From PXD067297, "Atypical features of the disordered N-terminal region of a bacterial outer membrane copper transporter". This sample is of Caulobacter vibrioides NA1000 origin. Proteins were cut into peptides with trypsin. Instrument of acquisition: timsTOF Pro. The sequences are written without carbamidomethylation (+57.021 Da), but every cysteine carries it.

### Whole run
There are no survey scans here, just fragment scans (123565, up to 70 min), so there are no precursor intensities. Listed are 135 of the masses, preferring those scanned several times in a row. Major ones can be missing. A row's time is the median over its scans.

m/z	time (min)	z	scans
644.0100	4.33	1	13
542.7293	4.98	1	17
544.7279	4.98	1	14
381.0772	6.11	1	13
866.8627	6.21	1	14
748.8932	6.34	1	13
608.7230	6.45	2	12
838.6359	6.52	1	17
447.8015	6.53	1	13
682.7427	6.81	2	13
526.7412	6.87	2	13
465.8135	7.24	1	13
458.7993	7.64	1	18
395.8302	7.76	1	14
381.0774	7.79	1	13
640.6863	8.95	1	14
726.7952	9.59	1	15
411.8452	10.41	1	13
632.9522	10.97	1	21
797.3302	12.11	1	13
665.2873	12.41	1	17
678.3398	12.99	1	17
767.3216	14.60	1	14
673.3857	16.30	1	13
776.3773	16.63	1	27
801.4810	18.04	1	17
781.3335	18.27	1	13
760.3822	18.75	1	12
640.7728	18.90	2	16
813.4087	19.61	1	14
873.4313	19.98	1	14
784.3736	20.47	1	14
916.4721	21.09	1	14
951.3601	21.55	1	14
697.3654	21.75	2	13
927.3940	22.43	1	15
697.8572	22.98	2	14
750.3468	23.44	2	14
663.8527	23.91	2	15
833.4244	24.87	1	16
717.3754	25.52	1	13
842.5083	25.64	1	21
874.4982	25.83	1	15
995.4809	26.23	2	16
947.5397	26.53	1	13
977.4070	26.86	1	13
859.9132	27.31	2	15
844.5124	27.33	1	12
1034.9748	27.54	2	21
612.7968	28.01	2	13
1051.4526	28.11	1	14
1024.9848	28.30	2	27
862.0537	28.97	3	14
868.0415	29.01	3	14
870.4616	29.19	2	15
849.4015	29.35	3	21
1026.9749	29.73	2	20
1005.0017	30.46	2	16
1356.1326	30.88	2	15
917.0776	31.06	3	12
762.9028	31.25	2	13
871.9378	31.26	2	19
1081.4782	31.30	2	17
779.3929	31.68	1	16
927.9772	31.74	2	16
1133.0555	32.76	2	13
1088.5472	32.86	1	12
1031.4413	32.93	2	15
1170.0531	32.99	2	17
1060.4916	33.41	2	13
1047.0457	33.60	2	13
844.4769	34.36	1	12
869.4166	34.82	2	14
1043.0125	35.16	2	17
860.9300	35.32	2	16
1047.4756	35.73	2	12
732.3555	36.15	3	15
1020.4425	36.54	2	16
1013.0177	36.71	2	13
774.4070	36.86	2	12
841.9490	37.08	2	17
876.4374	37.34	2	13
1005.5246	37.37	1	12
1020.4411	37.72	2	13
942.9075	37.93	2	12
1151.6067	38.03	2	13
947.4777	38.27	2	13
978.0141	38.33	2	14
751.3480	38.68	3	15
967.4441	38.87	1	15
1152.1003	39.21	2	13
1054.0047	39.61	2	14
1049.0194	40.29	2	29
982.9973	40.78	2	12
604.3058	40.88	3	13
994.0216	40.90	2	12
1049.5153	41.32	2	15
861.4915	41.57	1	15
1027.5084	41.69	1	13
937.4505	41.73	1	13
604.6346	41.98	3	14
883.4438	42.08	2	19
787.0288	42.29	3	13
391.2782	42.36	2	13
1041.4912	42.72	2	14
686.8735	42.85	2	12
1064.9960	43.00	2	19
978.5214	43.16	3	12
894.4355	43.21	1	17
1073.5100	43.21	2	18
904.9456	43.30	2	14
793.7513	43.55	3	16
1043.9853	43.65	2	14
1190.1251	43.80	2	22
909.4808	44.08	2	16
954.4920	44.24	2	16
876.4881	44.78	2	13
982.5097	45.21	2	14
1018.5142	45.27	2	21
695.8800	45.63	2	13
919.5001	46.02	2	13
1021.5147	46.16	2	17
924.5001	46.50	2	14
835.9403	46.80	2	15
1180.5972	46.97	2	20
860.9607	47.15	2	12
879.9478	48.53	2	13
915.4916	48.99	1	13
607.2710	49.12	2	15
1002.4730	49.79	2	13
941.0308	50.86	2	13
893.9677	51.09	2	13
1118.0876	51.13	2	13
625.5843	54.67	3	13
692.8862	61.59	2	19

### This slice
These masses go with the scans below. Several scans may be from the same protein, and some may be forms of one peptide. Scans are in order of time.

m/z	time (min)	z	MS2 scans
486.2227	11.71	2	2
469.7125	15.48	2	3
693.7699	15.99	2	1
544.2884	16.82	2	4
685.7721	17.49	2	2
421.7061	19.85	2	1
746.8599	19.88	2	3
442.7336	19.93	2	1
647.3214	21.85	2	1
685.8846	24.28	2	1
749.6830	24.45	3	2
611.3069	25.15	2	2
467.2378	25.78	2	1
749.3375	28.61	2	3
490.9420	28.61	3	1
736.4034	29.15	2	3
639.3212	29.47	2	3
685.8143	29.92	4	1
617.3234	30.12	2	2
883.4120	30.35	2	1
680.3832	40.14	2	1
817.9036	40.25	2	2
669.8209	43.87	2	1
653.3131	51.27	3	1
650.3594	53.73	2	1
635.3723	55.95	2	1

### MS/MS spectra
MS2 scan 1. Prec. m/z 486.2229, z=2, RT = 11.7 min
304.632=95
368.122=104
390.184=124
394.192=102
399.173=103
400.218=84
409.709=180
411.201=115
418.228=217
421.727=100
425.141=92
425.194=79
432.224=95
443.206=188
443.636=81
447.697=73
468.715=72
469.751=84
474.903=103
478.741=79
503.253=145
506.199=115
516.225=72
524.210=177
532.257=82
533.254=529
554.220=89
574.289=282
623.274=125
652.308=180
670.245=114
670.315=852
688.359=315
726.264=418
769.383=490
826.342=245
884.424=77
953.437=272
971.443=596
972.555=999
Plausible peptides:
  SDVHDDGVK, 0.99
Protein: Low-affinity zinc transport protein (CCNA_00323, A0A0H3C3B1)
Explained peaks: 368.122: int(HDD); 400.218: y4-H2O; 418.228: y4; 425.141: int(HDDG); 516.225: y5-NH3; 533.254: y5; 554.220: b5; 652.308: y6-H2O; 670.315: y6; 726.264: b7; 769.383: y7; 884.424: y8; 971.443: precursor

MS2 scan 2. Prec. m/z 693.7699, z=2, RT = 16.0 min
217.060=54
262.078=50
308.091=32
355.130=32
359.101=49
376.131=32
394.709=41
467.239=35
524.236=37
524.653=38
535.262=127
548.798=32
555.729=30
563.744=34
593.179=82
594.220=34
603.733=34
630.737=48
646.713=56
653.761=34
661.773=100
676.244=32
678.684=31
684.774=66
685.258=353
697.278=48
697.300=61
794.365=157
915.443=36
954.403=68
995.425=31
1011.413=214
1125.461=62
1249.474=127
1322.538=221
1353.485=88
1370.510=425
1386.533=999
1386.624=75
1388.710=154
Plausible peptides:
  M(+15.99)NNGCVCCTVR, 0.99
Protein: Low-affinity zinc transport protein (CCNA_00323, A0A0H3C3B1)
Explained peaks: 359.101: b3-NH3; 376.131: b3; 535.262: y4; 593.179: b5; 661.773: precursor-CH4SO 2+; 684.774: precursor-H2O 2+; 685.258: precursor-NH3 2+; 794.365: y6; 954.403: y7; 1011.413: y8; 1125.461: y9; 1386.533: precursor

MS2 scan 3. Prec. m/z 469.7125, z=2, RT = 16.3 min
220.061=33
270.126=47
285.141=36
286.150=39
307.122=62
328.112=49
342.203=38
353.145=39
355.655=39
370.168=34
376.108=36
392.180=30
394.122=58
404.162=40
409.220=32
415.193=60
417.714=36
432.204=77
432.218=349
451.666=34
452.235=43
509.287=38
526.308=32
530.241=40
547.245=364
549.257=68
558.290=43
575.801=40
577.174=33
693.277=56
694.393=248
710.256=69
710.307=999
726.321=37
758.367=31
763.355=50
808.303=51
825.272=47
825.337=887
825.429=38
Plausible peptides:
  LDYDQER, 0.99
Protein: TonB-dependent receptor (CCNA_00451, A0A0H3C3S0)
Explained peaks: 286.150: y2-H2O; 355.655: y5 2+; 392.180: b3; 394.122: int(DYD); 404.162: y6-H2O 2+; 415.193: y3-NH3; 432.218: y3; 547.245: y4; 693.277: y5-NH3; 710.307: y5; 808.303: y6-NH3; 825.337: y6

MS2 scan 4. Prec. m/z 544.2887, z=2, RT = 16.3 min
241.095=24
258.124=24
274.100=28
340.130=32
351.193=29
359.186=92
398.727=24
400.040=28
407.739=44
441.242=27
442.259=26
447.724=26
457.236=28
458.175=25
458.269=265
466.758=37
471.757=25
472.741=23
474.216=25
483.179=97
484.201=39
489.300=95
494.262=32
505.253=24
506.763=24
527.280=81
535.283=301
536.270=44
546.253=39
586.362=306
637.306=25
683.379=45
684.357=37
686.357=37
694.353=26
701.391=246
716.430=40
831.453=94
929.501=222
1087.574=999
Plausible peptides:
  GTDIDKPSVR, 0.99
Protein: Ribosomal protein L11 methyltransferase (prmA, Q9A838)
Explained peaks: 274.100: b3; 351.193: y6 2+; 407.739: y7 2+; 441.242: y4-NH3; 457.236: b9 2+; 458.269: y4; 484.201: b5-H2O; 535.283: precursor-H2O 2+; 586.362: y5; 683.379: y6-H2O; 684.357: y6-NH3; 701.391: y6; 929.501: y8; 1087.574: precursor

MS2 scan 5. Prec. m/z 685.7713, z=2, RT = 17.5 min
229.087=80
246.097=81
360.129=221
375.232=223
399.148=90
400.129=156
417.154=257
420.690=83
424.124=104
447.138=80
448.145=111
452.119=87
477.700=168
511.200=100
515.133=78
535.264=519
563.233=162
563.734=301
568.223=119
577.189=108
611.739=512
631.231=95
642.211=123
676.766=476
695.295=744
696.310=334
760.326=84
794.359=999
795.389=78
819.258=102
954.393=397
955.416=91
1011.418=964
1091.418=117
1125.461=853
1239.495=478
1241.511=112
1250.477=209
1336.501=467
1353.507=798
Relative to scan 2, the neutral mass is about 16.00 Da lighter. Recurring here: that scan's y4, y6, y7, y8 and y9. Shifted by that mass: that scan's b3 to 360.129, b5 to 577.189.
Plausible peptides:
  MNNGCVCCTVR, 0.99
Protein: Low-affinity zinc transport protein (CCNA_00323, A0A0H3C3B1)
Explained peaks: 360.129: b3; 375.232: y3; 399.148: b4-H2O; 400.129: b4-NH3; 417.154: b4; 477.700: y7 2+; 535.264: y4; 563.233: y9 2+; 577.189: b5; 611.739: y10-NH3 2+; 676.766: precursor-H2O 2+; 695.295: y5; 794.359: y6; 819.258: b7-NH3; 954.393: y7; 1011.418: y8; 1125.461: y9; 1239.495: y10

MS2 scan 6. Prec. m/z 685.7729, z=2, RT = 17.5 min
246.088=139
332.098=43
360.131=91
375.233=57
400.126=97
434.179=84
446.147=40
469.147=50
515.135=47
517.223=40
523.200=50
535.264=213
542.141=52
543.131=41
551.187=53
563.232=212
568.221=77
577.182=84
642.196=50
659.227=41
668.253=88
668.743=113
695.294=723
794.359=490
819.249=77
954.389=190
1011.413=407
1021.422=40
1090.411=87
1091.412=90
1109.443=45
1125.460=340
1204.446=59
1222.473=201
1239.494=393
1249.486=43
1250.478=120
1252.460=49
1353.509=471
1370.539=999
Same precursor as scan 5 and at about the same time. Shared peaks include scan 5's y4, y5, y6, y7, y8, y9, y9 2+ and y10.
Plausible peptides:
  MNNGCVCCTVR, 0.99
Protein: Low-affinity zinc transport protein (CCNA_00323, A0A0H3C3B1)
Explained peaks: 246.088: b2; 332.098: int(NGC); 360.131: b3; 375.233: y3; 400.126: b4-NH3; 535.264: y4; 563.232: y9 2+; 577.182: b5; 659.227: b6-NH3; 695.294: y5; 794.359: y6; 819.249: b7-NH3; 954.389: y7; 1011.413: y8; 1125.460: y9; 1222.473: y10-NH3; 1239.494: y10; 1370.539: precursor

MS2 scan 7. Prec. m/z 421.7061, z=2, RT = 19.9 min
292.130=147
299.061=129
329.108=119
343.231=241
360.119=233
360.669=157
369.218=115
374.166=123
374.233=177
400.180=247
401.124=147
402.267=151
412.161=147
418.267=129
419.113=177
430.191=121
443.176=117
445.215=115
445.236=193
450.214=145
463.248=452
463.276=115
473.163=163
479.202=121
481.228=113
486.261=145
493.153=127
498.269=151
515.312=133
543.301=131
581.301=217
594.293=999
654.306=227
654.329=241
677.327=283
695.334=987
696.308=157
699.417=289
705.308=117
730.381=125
Plausible peptides:
  FTMSASAK, 0.98
Protein: TonB-dependent receptor (CCNA_00451, A0A0H3C3S0)
Explained peaks: 445.236: y5-H2O; 463.248: y5; 594.293: y6; 677.327: y7-H2O; 695.334: y7; 696.308: b7

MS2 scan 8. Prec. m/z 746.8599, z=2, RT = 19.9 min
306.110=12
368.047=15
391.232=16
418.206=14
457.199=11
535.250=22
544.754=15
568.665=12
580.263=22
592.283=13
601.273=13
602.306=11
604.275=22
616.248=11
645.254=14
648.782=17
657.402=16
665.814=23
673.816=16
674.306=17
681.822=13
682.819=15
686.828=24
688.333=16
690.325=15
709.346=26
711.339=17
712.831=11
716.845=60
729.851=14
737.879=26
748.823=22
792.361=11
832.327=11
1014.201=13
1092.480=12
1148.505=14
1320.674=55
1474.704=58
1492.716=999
Plausible peptides:
  GDFQRPWTDKDK, 0.60
Protein: Low-affinity zinc transport protein (CCNA_00323, A0A0H3C3B1), if the peptide is right
Explained peaks: 604.275: b5; 673.816: b11 2+; 709.346: y11-H2O 2+; 1320.674: y10; 1492.716: precursor

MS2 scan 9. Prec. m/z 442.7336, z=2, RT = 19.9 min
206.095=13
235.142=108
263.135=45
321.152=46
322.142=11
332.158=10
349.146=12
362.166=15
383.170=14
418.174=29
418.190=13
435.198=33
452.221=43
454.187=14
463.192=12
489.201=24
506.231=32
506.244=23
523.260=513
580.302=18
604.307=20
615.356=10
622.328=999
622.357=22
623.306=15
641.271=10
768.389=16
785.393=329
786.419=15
Plausible peptides:
  VYVANYR, 0.99
Protein: TetR family transcriptional regulator (CCNA_00769, A0A0H3C4K4)
Explained peaks: 235.142: a2; 263.135: b2; 321.152: y2-NH3; 349.146: int(ANY); 435.198: y3-NH3; 452.221: y3; 506.231: y4-NH3; 523.260: y4; 622.328: y5; 785.393: y6

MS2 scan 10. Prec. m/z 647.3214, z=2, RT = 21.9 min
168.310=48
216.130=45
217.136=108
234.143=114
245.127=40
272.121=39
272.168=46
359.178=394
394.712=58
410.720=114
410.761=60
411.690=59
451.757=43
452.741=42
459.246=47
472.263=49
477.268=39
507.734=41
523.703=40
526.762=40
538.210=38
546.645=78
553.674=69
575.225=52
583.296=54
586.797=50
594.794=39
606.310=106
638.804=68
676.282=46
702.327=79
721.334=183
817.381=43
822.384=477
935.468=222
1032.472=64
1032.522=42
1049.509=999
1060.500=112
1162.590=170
Plausible peptides:
  MINLTDEKDSK, 0.99
Protein: TonB-dependent receptor (CCNA_00451, A0A0H3C3S0)
Explained peaks: 217.136: a2; 234.143: y2; 359.178: b3; 411.690: y7 2+; 472.263: b4; 477.268: y4; 606.310: y5; 638.804: precursor-NH3 2+; 721.334: y6; 817.381: b7; 822.384: y7; 935.468: y8; 1032.472: y9-NH3; 1049.509: y9; 1060.500: b9; 1162.590: y10

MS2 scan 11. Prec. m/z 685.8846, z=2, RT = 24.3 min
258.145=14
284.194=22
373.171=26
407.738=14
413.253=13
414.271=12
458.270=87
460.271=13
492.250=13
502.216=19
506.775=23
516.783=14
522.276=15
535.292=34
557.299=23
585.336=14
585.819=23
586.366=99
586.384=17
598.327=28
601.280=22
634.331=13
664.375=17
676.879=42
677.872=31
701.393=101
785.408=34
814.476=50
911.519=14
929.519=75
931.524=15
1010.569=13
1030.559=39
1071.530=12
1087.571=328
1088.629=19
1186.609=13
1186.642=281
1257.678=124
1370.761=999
Relative to scan 4, the neutral mass is about 283.19 Da heavier. Recurring here: scan 4's y4, y5, y6, y7 2+ and y8. Moved by the same mass: that scan's b3 to 557.299 (b6 here).
Plausible peptides:
  LAVGTDIDKPSVR, 0.99
Protein: Ribosomal protein L11 methyltransferase (prmA, Q9A838)
Explained peaks: 258.145: int(VGT); 284.194: b3; 373.171: int(VGTD); 407.738: y7 2+; 458.270: y4; 506.775: y9-H2O 2+; 535.292: y10-H2O 2+; 557.299: b6; 586.366: y5; 676.879: precursor-H2O 2+; 701.393: y6; 785.408: b8; 814.476: y7; 929.519: y8; 1010.569: b10; 1030.559: y9; 1087.571: y10; 1186.642: y11; 1257.678: y12; 1370.761: precursor

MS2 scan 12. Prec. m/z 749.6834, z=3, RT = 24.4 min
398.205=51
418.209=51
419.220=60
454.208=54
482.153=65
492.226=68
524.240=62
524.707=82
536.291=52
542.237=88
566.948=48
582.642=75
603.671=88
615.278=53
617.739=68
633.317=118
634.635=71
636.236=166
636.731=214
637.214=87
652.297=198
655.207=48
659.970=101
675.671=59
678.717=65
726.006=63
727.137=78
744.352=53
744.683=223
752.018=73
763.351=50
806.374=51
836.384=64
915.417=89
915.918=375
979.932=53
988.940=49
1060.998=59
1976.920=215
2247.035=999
Plausible peptides:
  AGAAFGTGHHGTTVGCLQAYDR, 0.90
Protein: Ribosomal protein L11 methyltransferase (prmA, Q9A838)
Explained peaks: 418.209: b5; 454.208: b10 2+; 524.240: y4; 615.278: b8-H2O; 633.317: b14 2+; 652.297: y5; 726.006: y21 3+; 836.384: y15 2+; 915.417: y17 2+; 979.932: y18-H2O 2+; 988.940: y18 2+; 1976.920: y18; 2247.035: precursor

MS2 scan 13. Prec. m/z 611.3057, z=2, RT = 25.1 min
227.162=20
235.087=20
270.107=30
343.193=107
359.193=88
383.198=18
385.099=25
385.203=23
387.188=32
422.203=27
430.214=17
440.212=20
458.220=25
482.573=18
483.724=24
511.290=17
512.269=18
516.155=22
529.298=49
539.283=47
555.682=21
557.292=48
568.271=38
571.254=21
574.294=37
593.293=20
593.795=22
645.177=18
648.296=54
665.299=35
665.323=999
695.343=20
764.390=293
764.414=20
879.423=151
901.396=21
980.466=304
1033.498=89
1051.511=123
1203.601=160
Plausible peptides:
  GIATDVPTYER, 0.99
Protein: 3-hydroxybutyryl-CoA dehydrogenase (CCNA_00752, A0A0H3C7Q1)
Explained peaks: 343.193: b4; 387.188: int(ATDV); 440.212: y7 2+; 458.220: b5; 529.298: a6; 539.283: b6-H2O; 557.292: b6; 568.271: y4; 648.296: y5-NH3; 665.323: y5; 764.390: y6; 879.423: y7; 980.466: y8; 1033.498: y9-H2O; 1051.511: y9

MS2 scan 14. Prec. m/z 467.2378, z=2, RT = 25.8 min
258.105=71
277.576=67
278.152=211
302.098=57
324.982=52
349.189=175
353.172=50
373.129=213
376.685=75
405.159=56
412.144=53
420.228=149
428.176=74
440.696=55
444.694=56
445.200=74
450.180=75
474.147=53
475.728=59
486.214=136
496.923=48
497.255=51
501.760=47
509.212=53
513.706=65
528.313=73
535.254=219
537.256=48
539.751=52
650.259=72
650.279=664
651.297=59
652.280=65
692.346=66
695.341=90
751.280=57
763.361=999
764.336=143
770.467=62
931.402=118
Plausible peptides:
  GIIDDAAMK, 0.99
Protein: 3-hydroxybutyryl-CoA dehydrogenase (CCNA_00752, A0A0H3C7Q1)
Explained peaks: 258.105: int(DAA); 278.152: y2; 302.098: int(DDA); 349.189: y3; 420.228: y4; 535.254: y5; 650.279: y6; 763.361: y7

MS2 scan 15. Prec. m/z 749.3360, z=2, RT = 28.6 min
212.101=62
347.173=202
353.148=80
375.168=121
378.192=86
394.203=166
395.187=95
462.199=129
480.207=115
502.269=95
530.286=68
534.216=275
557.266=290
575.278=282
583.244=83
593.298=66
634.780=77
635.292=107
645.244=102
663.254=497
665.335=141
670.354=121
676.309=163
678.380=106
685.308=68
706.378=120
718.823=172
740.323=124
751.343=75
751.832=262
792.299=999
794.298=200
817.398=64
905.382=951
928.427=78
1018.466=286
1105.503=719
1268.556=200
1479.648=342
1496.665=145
Plausible peptides:
  GATYSILEEDEDR, 0.99
Protein: Ribosomal protein L11 methyltransferase (prmA, Q9A838)
Explained peaks: 212.101: b3-H2O; 375.168: b4-H2O; 462.199: b5-H2O; 480.207: b5; 534.216: y4; 575.278: b6-H2O; 593.298: b6; 634.780: y10 2+; 645.244: y5-H2O; 663.254: y5; 676.309: y11-H2O 2+; 678.380: a7; 685.308: y11 2+; 706.378: b7; 740.323: precursor-H2O 2+; 792.299: y6; 817.398: b8-H2O; 905.382: y7; 1018.466: y8; 1105.503: y9; 1268.556: y10

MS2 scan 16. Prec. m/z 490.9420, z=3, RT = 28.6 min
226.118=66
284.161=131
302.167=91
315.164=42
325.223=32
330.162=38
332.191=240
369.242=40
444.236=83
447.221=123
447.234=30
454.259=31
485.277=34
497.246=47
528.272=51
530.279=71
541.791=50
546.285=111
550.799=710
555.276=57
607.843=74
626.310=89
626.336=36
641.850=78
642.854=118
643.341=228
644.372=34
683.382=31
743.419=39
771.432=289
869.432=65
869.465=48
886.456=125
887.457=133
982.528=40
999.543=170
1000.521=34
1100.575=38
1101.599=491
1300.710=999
Plausible peptides:
  GISLTLDKPVDGQK, 0.99
Protein: Low-affinity zinc transport protein (CCNA_00323, A0A0H3C3B1)
Explained peaks: 315.164: y3-NH3; 325.223: int(KPV); 330.162: int(TLD); 332.191: y3; 447.221: y4; 454.259: b5-H2O; 528.272: y5-H2O; 541.791: y10-H2O 2+; 546.285: y5; 550.799: y10 2+; 626.310: y6-NH3; 641.850: y12-H2O 2+; 643.341: y6; 771.432: y7; 869.432: y8-NH3; 886.456: y8; 887.457: y8 M+1; 982.528: y9-NH3; 999.543: y9; 1100.575: y10; 1300.710: y12

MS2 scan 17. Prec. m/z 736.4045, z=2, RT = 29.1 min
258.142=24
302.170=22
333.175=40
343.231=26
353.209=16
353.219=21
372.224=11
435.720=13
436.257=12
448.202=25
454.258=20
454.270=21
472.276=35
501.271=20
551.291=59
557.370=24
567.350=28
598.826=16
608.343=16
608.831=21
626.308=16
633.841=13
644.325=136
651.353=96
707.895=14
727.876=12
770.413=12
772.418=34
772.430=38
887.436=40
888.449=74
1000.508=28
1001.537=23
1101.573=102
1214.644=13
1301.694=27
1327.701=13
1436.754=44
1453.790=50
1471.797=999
Against scan 16, the neutral mass is about 0.99 Da heavier. Shifted by that mass: that scan's y3 to 333.175, y4 to 448.202, y6 to 644.325, y7 to 772.418, y8 to 887.436.
Plausible peptides:
  GISLTLDKPVDGQ(+0.98)K, 0.98
Protein: Low-affinity zinc transport protein (CCNA_00323, A0A0H3C3B1)
Explained peaks: 258.142: b3; 302.170: int(SLT); 333.175: y3; 353.219: b4-H2O; 435.720: y8-NH3 2+; 448.202: y4; 454.270: b5-H2O; 472.276: b5; 551.291: y10 2+; 567.350: b6-H2O; 598.826: b12 2+; 626.308: y6-H2O; 644.325: y6; 651.353: y12 2+; 707.895: y13 2+; 772.418: y7; 887.436: y8; 1101.573: y10; 1214.644: y11; 1301.694: y12; 1471.797: precursor

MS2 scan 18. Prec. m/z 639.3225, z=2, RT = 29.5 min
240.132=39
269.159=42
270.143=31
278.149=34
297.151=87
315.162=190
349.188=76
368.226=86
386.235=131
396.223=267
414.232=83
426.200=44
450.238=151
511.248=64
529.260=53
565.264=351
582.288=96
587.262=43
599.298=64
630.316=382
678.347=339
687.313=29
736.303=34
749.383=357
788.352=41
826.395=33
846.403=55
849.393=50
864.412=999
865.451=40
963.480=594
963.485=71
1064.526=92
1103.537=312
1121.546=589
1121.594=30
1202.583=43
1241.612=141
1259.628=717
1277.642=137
Plausible peptides:
  GVGTVDAIDTAMK, 0.99
Protein: 3-hydroxybutyryl-CoA dehydrogenase (CCNA_00752, A0A0H3C7Q1)
Explained peaks: 278.149: y2; 297.151: b4-H2O; 315.162: b4; 349.188: y3; 396.223: b5-H2O; 414.232: b5; 450.238: y4; 511.248: b6-H2O; 529.260: b6; 565.264: y5; 582.288: b7-H2O; 630.316: precursor-H2O 2+; 678.347: y6; 749.383: y7; 846.403: y8-H2O; 864.412: y8; 963.480: y9; 1064.526: y10; 1103.537: y11-H2O; 1121.546: y11; 1277.642: precursor

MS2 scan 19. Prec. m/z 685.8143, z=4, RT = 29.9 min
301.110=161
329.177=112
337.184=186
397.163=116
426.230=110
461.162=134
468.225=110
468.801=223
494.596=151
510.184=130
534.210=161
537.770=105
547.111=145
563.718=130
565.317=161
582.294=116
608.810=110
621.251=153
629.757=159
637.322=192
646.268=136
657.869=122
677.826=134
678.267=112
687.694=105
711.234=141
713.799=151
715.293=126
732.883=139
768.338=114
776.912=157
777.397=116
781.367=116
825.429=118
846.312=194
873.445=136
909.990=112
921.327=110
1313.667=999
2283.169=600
Plausible peptides: unassigned

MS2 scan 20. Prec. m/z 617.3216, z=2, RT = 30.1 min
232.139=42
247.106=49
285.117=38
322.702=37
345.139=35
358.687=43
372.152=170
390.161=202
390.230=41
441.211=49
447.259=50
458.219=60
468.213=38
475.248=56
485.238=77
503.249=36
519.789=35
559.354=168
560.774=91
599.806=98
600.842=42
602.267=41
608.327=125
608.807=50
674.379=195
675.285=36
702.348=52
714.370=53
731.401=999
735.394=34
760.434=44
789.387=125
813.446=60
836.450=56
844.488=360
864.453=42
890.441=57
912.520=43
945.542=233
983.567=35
Plausible peptides:
  SSNTLGDASLLR, 0.90
Protein: TonB-dependent receptor (CCNA_00451, A0A0H3C3S0)
Explained peaks: 372.152: b4-H2O; 390.161: b4; 475.248: a5; 485.238: b5-H2O; 503.249: b5; 559.354: y5; 608.327: precursor-H2O 2+; 608.807: precursor-NH3 2+; 674.379: y6; 675.285: b7; 714.370: y7-NH3; 731.401: y7; 844.488: y8; 945.542: y9

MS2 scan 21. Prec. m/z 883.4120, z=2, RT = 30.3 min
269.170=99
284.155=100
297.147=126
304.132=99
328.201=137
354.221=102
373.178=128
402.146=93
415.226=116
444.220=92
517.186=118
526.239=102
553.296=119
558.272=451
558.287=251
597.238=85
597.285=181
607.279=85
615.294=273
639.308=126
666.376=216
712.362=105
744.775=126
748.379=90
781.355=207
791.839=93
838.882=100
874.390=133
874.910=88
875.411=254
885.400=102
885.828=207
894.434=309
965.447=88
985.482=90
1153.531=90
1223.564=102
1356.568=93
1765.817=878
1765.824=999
Plausible peptides:
  LEAETAADAIDNHPGLE, 0.85
Protein: Ribosomal protein L11 methyltransferase (prmA, Q9A838)
Explained peaks: 415.226: y4; 597.285: b6-H2O; 615.294: b6; 781.355: y7; 874.910: precursor-NH3 2+; 894.434: y8; 985.482: b10; 1765.824: precursor

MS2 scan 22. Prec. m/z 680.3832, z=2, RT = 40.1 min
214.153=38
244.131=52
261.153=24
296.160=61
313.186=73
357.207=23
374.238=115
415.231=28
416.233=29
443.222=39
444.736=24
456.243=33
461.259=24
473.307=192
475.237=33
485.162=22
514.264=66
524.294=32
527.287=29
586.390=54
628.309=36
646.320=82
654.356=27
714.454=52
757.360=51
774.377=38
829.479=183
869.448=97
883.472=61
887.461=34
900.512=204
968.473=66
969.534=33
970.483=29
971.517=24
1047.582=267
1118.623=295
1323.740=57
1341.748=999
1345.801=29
Plausible peptides:
  QIAFADQIVLNK, 0.99
Protein: Low-affinity zinc transport protein (CCNA_00323, A0A0H3C3B1)
Explained peaks: 214.153: a2; 244.131: y2-NH3; 261.153: y2; 296.160: b3-NH3; 313.186: b3; 357.207: y3-NH3; 374.238: y3; 443.222: b4-NH3; 456.243: int(DQIV); 473.307: y4; 514.264: b5-NH3; 524.294: y9 2+; 586.390: y5; 628.309: b6-H2O; 646.320: b6; 714.454: y6; 757.360: b7-NH3; 774.377: b7; 829.479: y7; 869.448: b8-H2O; 883.472: y8-NH3; 887.461: b8; 900.512: y8; 1047.582: y9; 1118.623: y10

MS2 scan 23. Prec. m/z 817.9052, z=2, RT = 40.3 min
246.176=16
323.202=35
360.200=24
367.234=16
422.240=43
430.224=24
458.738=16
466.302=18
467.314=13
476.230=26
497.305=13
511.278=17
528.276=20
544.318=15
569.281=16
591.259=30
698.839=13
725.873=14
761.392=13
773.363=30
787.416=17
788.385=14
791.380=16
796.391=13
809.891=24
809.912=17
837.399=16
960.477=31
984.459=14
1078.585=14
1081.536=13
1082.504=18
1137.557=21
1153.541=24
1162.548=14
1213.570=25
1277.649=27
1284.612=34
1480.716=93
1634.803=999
Plausible peptides:
  PGPVAQTFFVDDDVK, 0.99
Protein: Low-affinity zinc transport protein (CCNA_00323, A0A0H3C3B1)
Explained peaks: 246.176: y2; 422.240: b5; 476.230: y4; 591.259: y5; 837.399: y7; 984.459: y8; 1213.570: y10; 1284.612: y11; 1480.716: y13; 1634.803: precursor

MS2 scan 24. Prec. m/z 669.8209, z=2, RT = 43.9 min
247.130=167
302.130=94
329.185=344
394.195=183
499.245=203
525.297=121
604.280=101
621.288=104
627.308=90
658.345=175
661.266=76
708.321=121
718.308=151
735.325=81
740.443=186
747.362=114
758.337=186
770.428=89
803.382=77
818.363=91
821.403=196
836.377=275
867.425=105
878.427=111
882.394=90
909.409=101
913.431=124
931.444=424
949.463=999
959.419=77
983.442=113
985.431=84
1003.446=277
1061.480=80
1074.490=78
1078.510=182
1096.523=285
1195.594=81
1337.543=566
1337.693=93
Plausible peptides:
  DIAQAAGMSTGAVF, 0.80
Protein: TetR family transcriptional regulator (CCNA_00769, A0A0H3C4K4), if the peptide is right
Explained peaks: 499.245: b5; 627.308: b7; 758.337: b8; 985.431: b11-H2O; 1003.446: b11; 1074.490: b12

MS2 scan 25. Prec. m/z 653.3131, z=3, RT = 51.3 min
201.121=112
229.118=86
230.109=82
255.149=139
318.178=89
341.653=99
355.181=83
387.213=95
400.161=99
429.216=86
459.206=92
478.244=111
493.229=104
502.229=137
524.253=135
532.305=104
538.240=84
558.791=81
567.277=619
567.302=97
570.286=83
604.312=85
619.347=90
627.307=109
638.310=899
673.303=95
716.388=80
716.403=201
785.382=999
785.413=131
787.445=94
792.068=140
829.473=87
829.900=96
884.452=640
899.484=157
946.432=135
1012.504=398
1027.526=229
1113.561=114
Plausible peptides:
  DIAQAAGMSTGAVFASFADK, 0.99
Protein: TetR family transcriptional regulator (CCNA_00769, A0A0H3C4K4)
Explained peaks: 201.121: a2; 229.118: b2; 318.178: int(AVF); 478.244: y9 2+; 567.277: y5; 570.286: b6; 627.307: b7; 638.310: y6; 785.382: y7; 829.900: y17 2+; 884.452: y8; 946.432: b10; 1012.504: y10; 1113.561: y11

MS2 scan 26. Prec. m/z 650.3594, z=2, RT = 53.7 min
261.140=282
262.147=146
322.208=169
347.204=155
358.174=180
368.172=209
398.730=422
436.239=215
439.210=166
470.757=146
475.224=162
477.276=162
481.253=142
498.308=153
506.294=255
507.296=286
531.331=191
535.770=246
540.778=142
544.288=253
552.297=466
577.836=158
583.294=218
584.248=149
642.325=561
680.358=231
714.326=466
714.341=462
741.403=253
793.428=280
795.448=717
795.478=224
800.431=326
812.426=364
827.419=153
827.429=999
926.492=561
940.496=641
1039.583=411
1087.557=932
Plausible peptides:
  LVFQAVHMILE, 0.99
Protein: Low-affinity zinc transport protein (CCNA_00323, A0A0H3C3B1)
Explained peaks: 261.140: y2; 439.210: int(AVHM); 470.757: y8 2+; 535.770: y9-NH3 2+; 544.288: y9 2+; 642.325: y5; 741.403: y6; 795.448: b7; 812.426: y7; 926.492: b8; 940.496: y8; 1039.583: b9; 1087.557: y9

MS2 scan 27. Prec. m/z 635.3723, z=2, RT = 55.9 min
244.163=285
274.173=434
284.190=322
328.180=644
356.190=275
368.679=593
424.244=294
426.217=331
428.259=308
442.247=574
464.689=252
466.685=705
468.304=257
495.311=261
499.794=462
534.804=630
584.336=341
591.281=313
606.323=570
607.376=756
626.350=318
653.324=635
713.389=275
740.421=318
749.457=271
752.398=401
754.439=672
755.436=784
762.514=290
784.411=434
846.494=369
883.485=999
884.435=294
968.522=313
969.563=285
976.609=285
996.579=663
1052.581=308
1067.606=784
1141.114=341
Plausible peptides:
  VLDVGAGTGLLAIA, 0.80
Protein: Ribosomal protein L11 methyltransferase (prmA, Q9A838), if the peptide is right
Explained peaks: 274.173: y3; 328.180: b3; 713.389: b8; 752.398: b9-H2O; 883.485: b10; 996.579: b11; 1067.606: b12

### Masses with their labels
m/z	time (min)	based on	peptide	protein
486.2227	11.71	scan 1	SDVHDDGVK	Low-affinity zinc transport protein (A0A0H3C3B1)
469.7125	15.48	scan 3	LDYDQER	TonB-dependent receptor (A0A0H3C3S0)
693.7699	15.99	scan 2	M(+15.99)NNGCVCCTVR	Low-affinity zinc transport protein (A0A0H3C3B1)
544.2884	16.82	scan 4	GTDIDKPSVR	prmA
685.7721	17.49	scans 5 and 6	MNNGCVCCTVR	Low-affinity zinc transport protein (A0A0H3C3B1)
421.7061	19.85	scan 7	FTMSASAK	TonB-dependent receptor (A0A0H3C3S0)
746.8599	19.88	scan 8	GDFQRPWTDKDK (uncertain)	Low-affinity zinc transport protein (A0A0H3C3B1), if the peptide is right
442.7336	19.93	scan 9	VYVANYR	TetR family transcriptional regulator (A0A0H3C4K4)
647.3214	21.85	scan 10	MINLTDEKDSK	TonB-dependent receptor (A0A0H3C3S0)
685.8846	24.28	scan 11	LAVGTDIDKPSVR	prmA
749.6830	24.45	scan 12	AGAAFGTGHHGTTVGCLQAYDR	prmA
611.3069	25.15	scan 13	GIATDVPTYER	3-hydroxybutyryl-CoA dehydrogenase (A0A0H3C7Q1)
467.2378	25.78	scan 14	GIIDDAAMK	3-hydroxybutyryl-CoA dehydrogenase (A0A0H3C7Q1)
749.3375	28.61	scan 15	GATYSILEEDEDR	prmA
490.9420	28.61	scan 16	GISLTLDKPVDGQK	Low-affinity zinc transport protein (A0A0H3C3B1)
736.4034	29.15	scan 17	GISLTLDKPVDGQ(+0.98)K	Low-affinity zinc transport protein (A0A0H3C3B1)
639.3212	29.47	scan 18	GVGTVDAIDTAMK	3-hydroxybutyryl-CoA dehydrogenase (A0A0H3C7Q1)
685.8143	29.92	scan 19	unlabelled	-
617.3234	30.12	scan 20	SSNTLGDASLLR	TonB-dependent receptor (A0A0H3C3S0)
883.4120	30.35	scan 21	LEAETAADAIDNHPGLE	prmA
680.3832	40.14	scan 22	QIAFADQIVLNK	Low-affinity zinc transport protein (A0A0H3C3B1)
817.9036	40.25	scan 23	PGPVAQTFFVDDDVK	Low-affinity zinc transport protein (A0A0H3C3B1)
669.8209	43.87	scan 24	DIAQAAGMSTGAVF (uncertain)	TetR family transcriptional regulator (A0A0H3C4K4), if the peptide is right
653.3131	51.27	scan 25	DIAQAAGMSTGAVFASFADK	TetR family transcriptional regulator (A0A0H3C4K4)
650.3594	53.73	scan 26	LVFQAVHMILE	Low-affinity zinc transport protein (A0A0H3C3B1)
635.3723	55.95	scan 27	VLDVGAGTGLLAIA (uncertain)	prmA, if the peptide is right

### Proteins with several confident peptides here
- Scans 1, 2, 5, 6, 16, 17, 22, 23 and 26: 6 peptides of Low-affinity zinc transport protein (CCNA_00323, A0A0H3C3B1). These scans cover residues 67-77, 107-121, 151-162, 263-285 and 317-327 of its 365 residues. Scan 8 may belong here too.
- Scans 3, 7, 10 and 20: 4 peptides of TonB-dependent receptor (CCNA_00451, A0A0H3C3S0). These scans cover residues 191-198, 325-331, 492-503 and 976-986 of its 1013 residues.
- Scans 4, 11, 12, 15 and 21: 5 peptides of Ribosomal protein L11 methyltransferase (prmA, Q9A838). These scans cover residues 16-45, 122-143 and 174-186 of its 288 residues. Scan 27 may belong here too.
- Scans 9 and 25: 2 peptides of TetR family transcriptional regulator (CCNA_00769, A0A0H3C4K4). These scans cover residues 52-71 and 180-186 of its 215 residues. Scan 24 may belong here too.
- Scans 13, 14 and 18: 3 peptides of 3-hydroxybutyryl-CoA dehydrogenase (CCNA_00752, A0A0H3C7Q1). These scans cover residues 58-66, 157-167 and 208-220 of its 292 residues.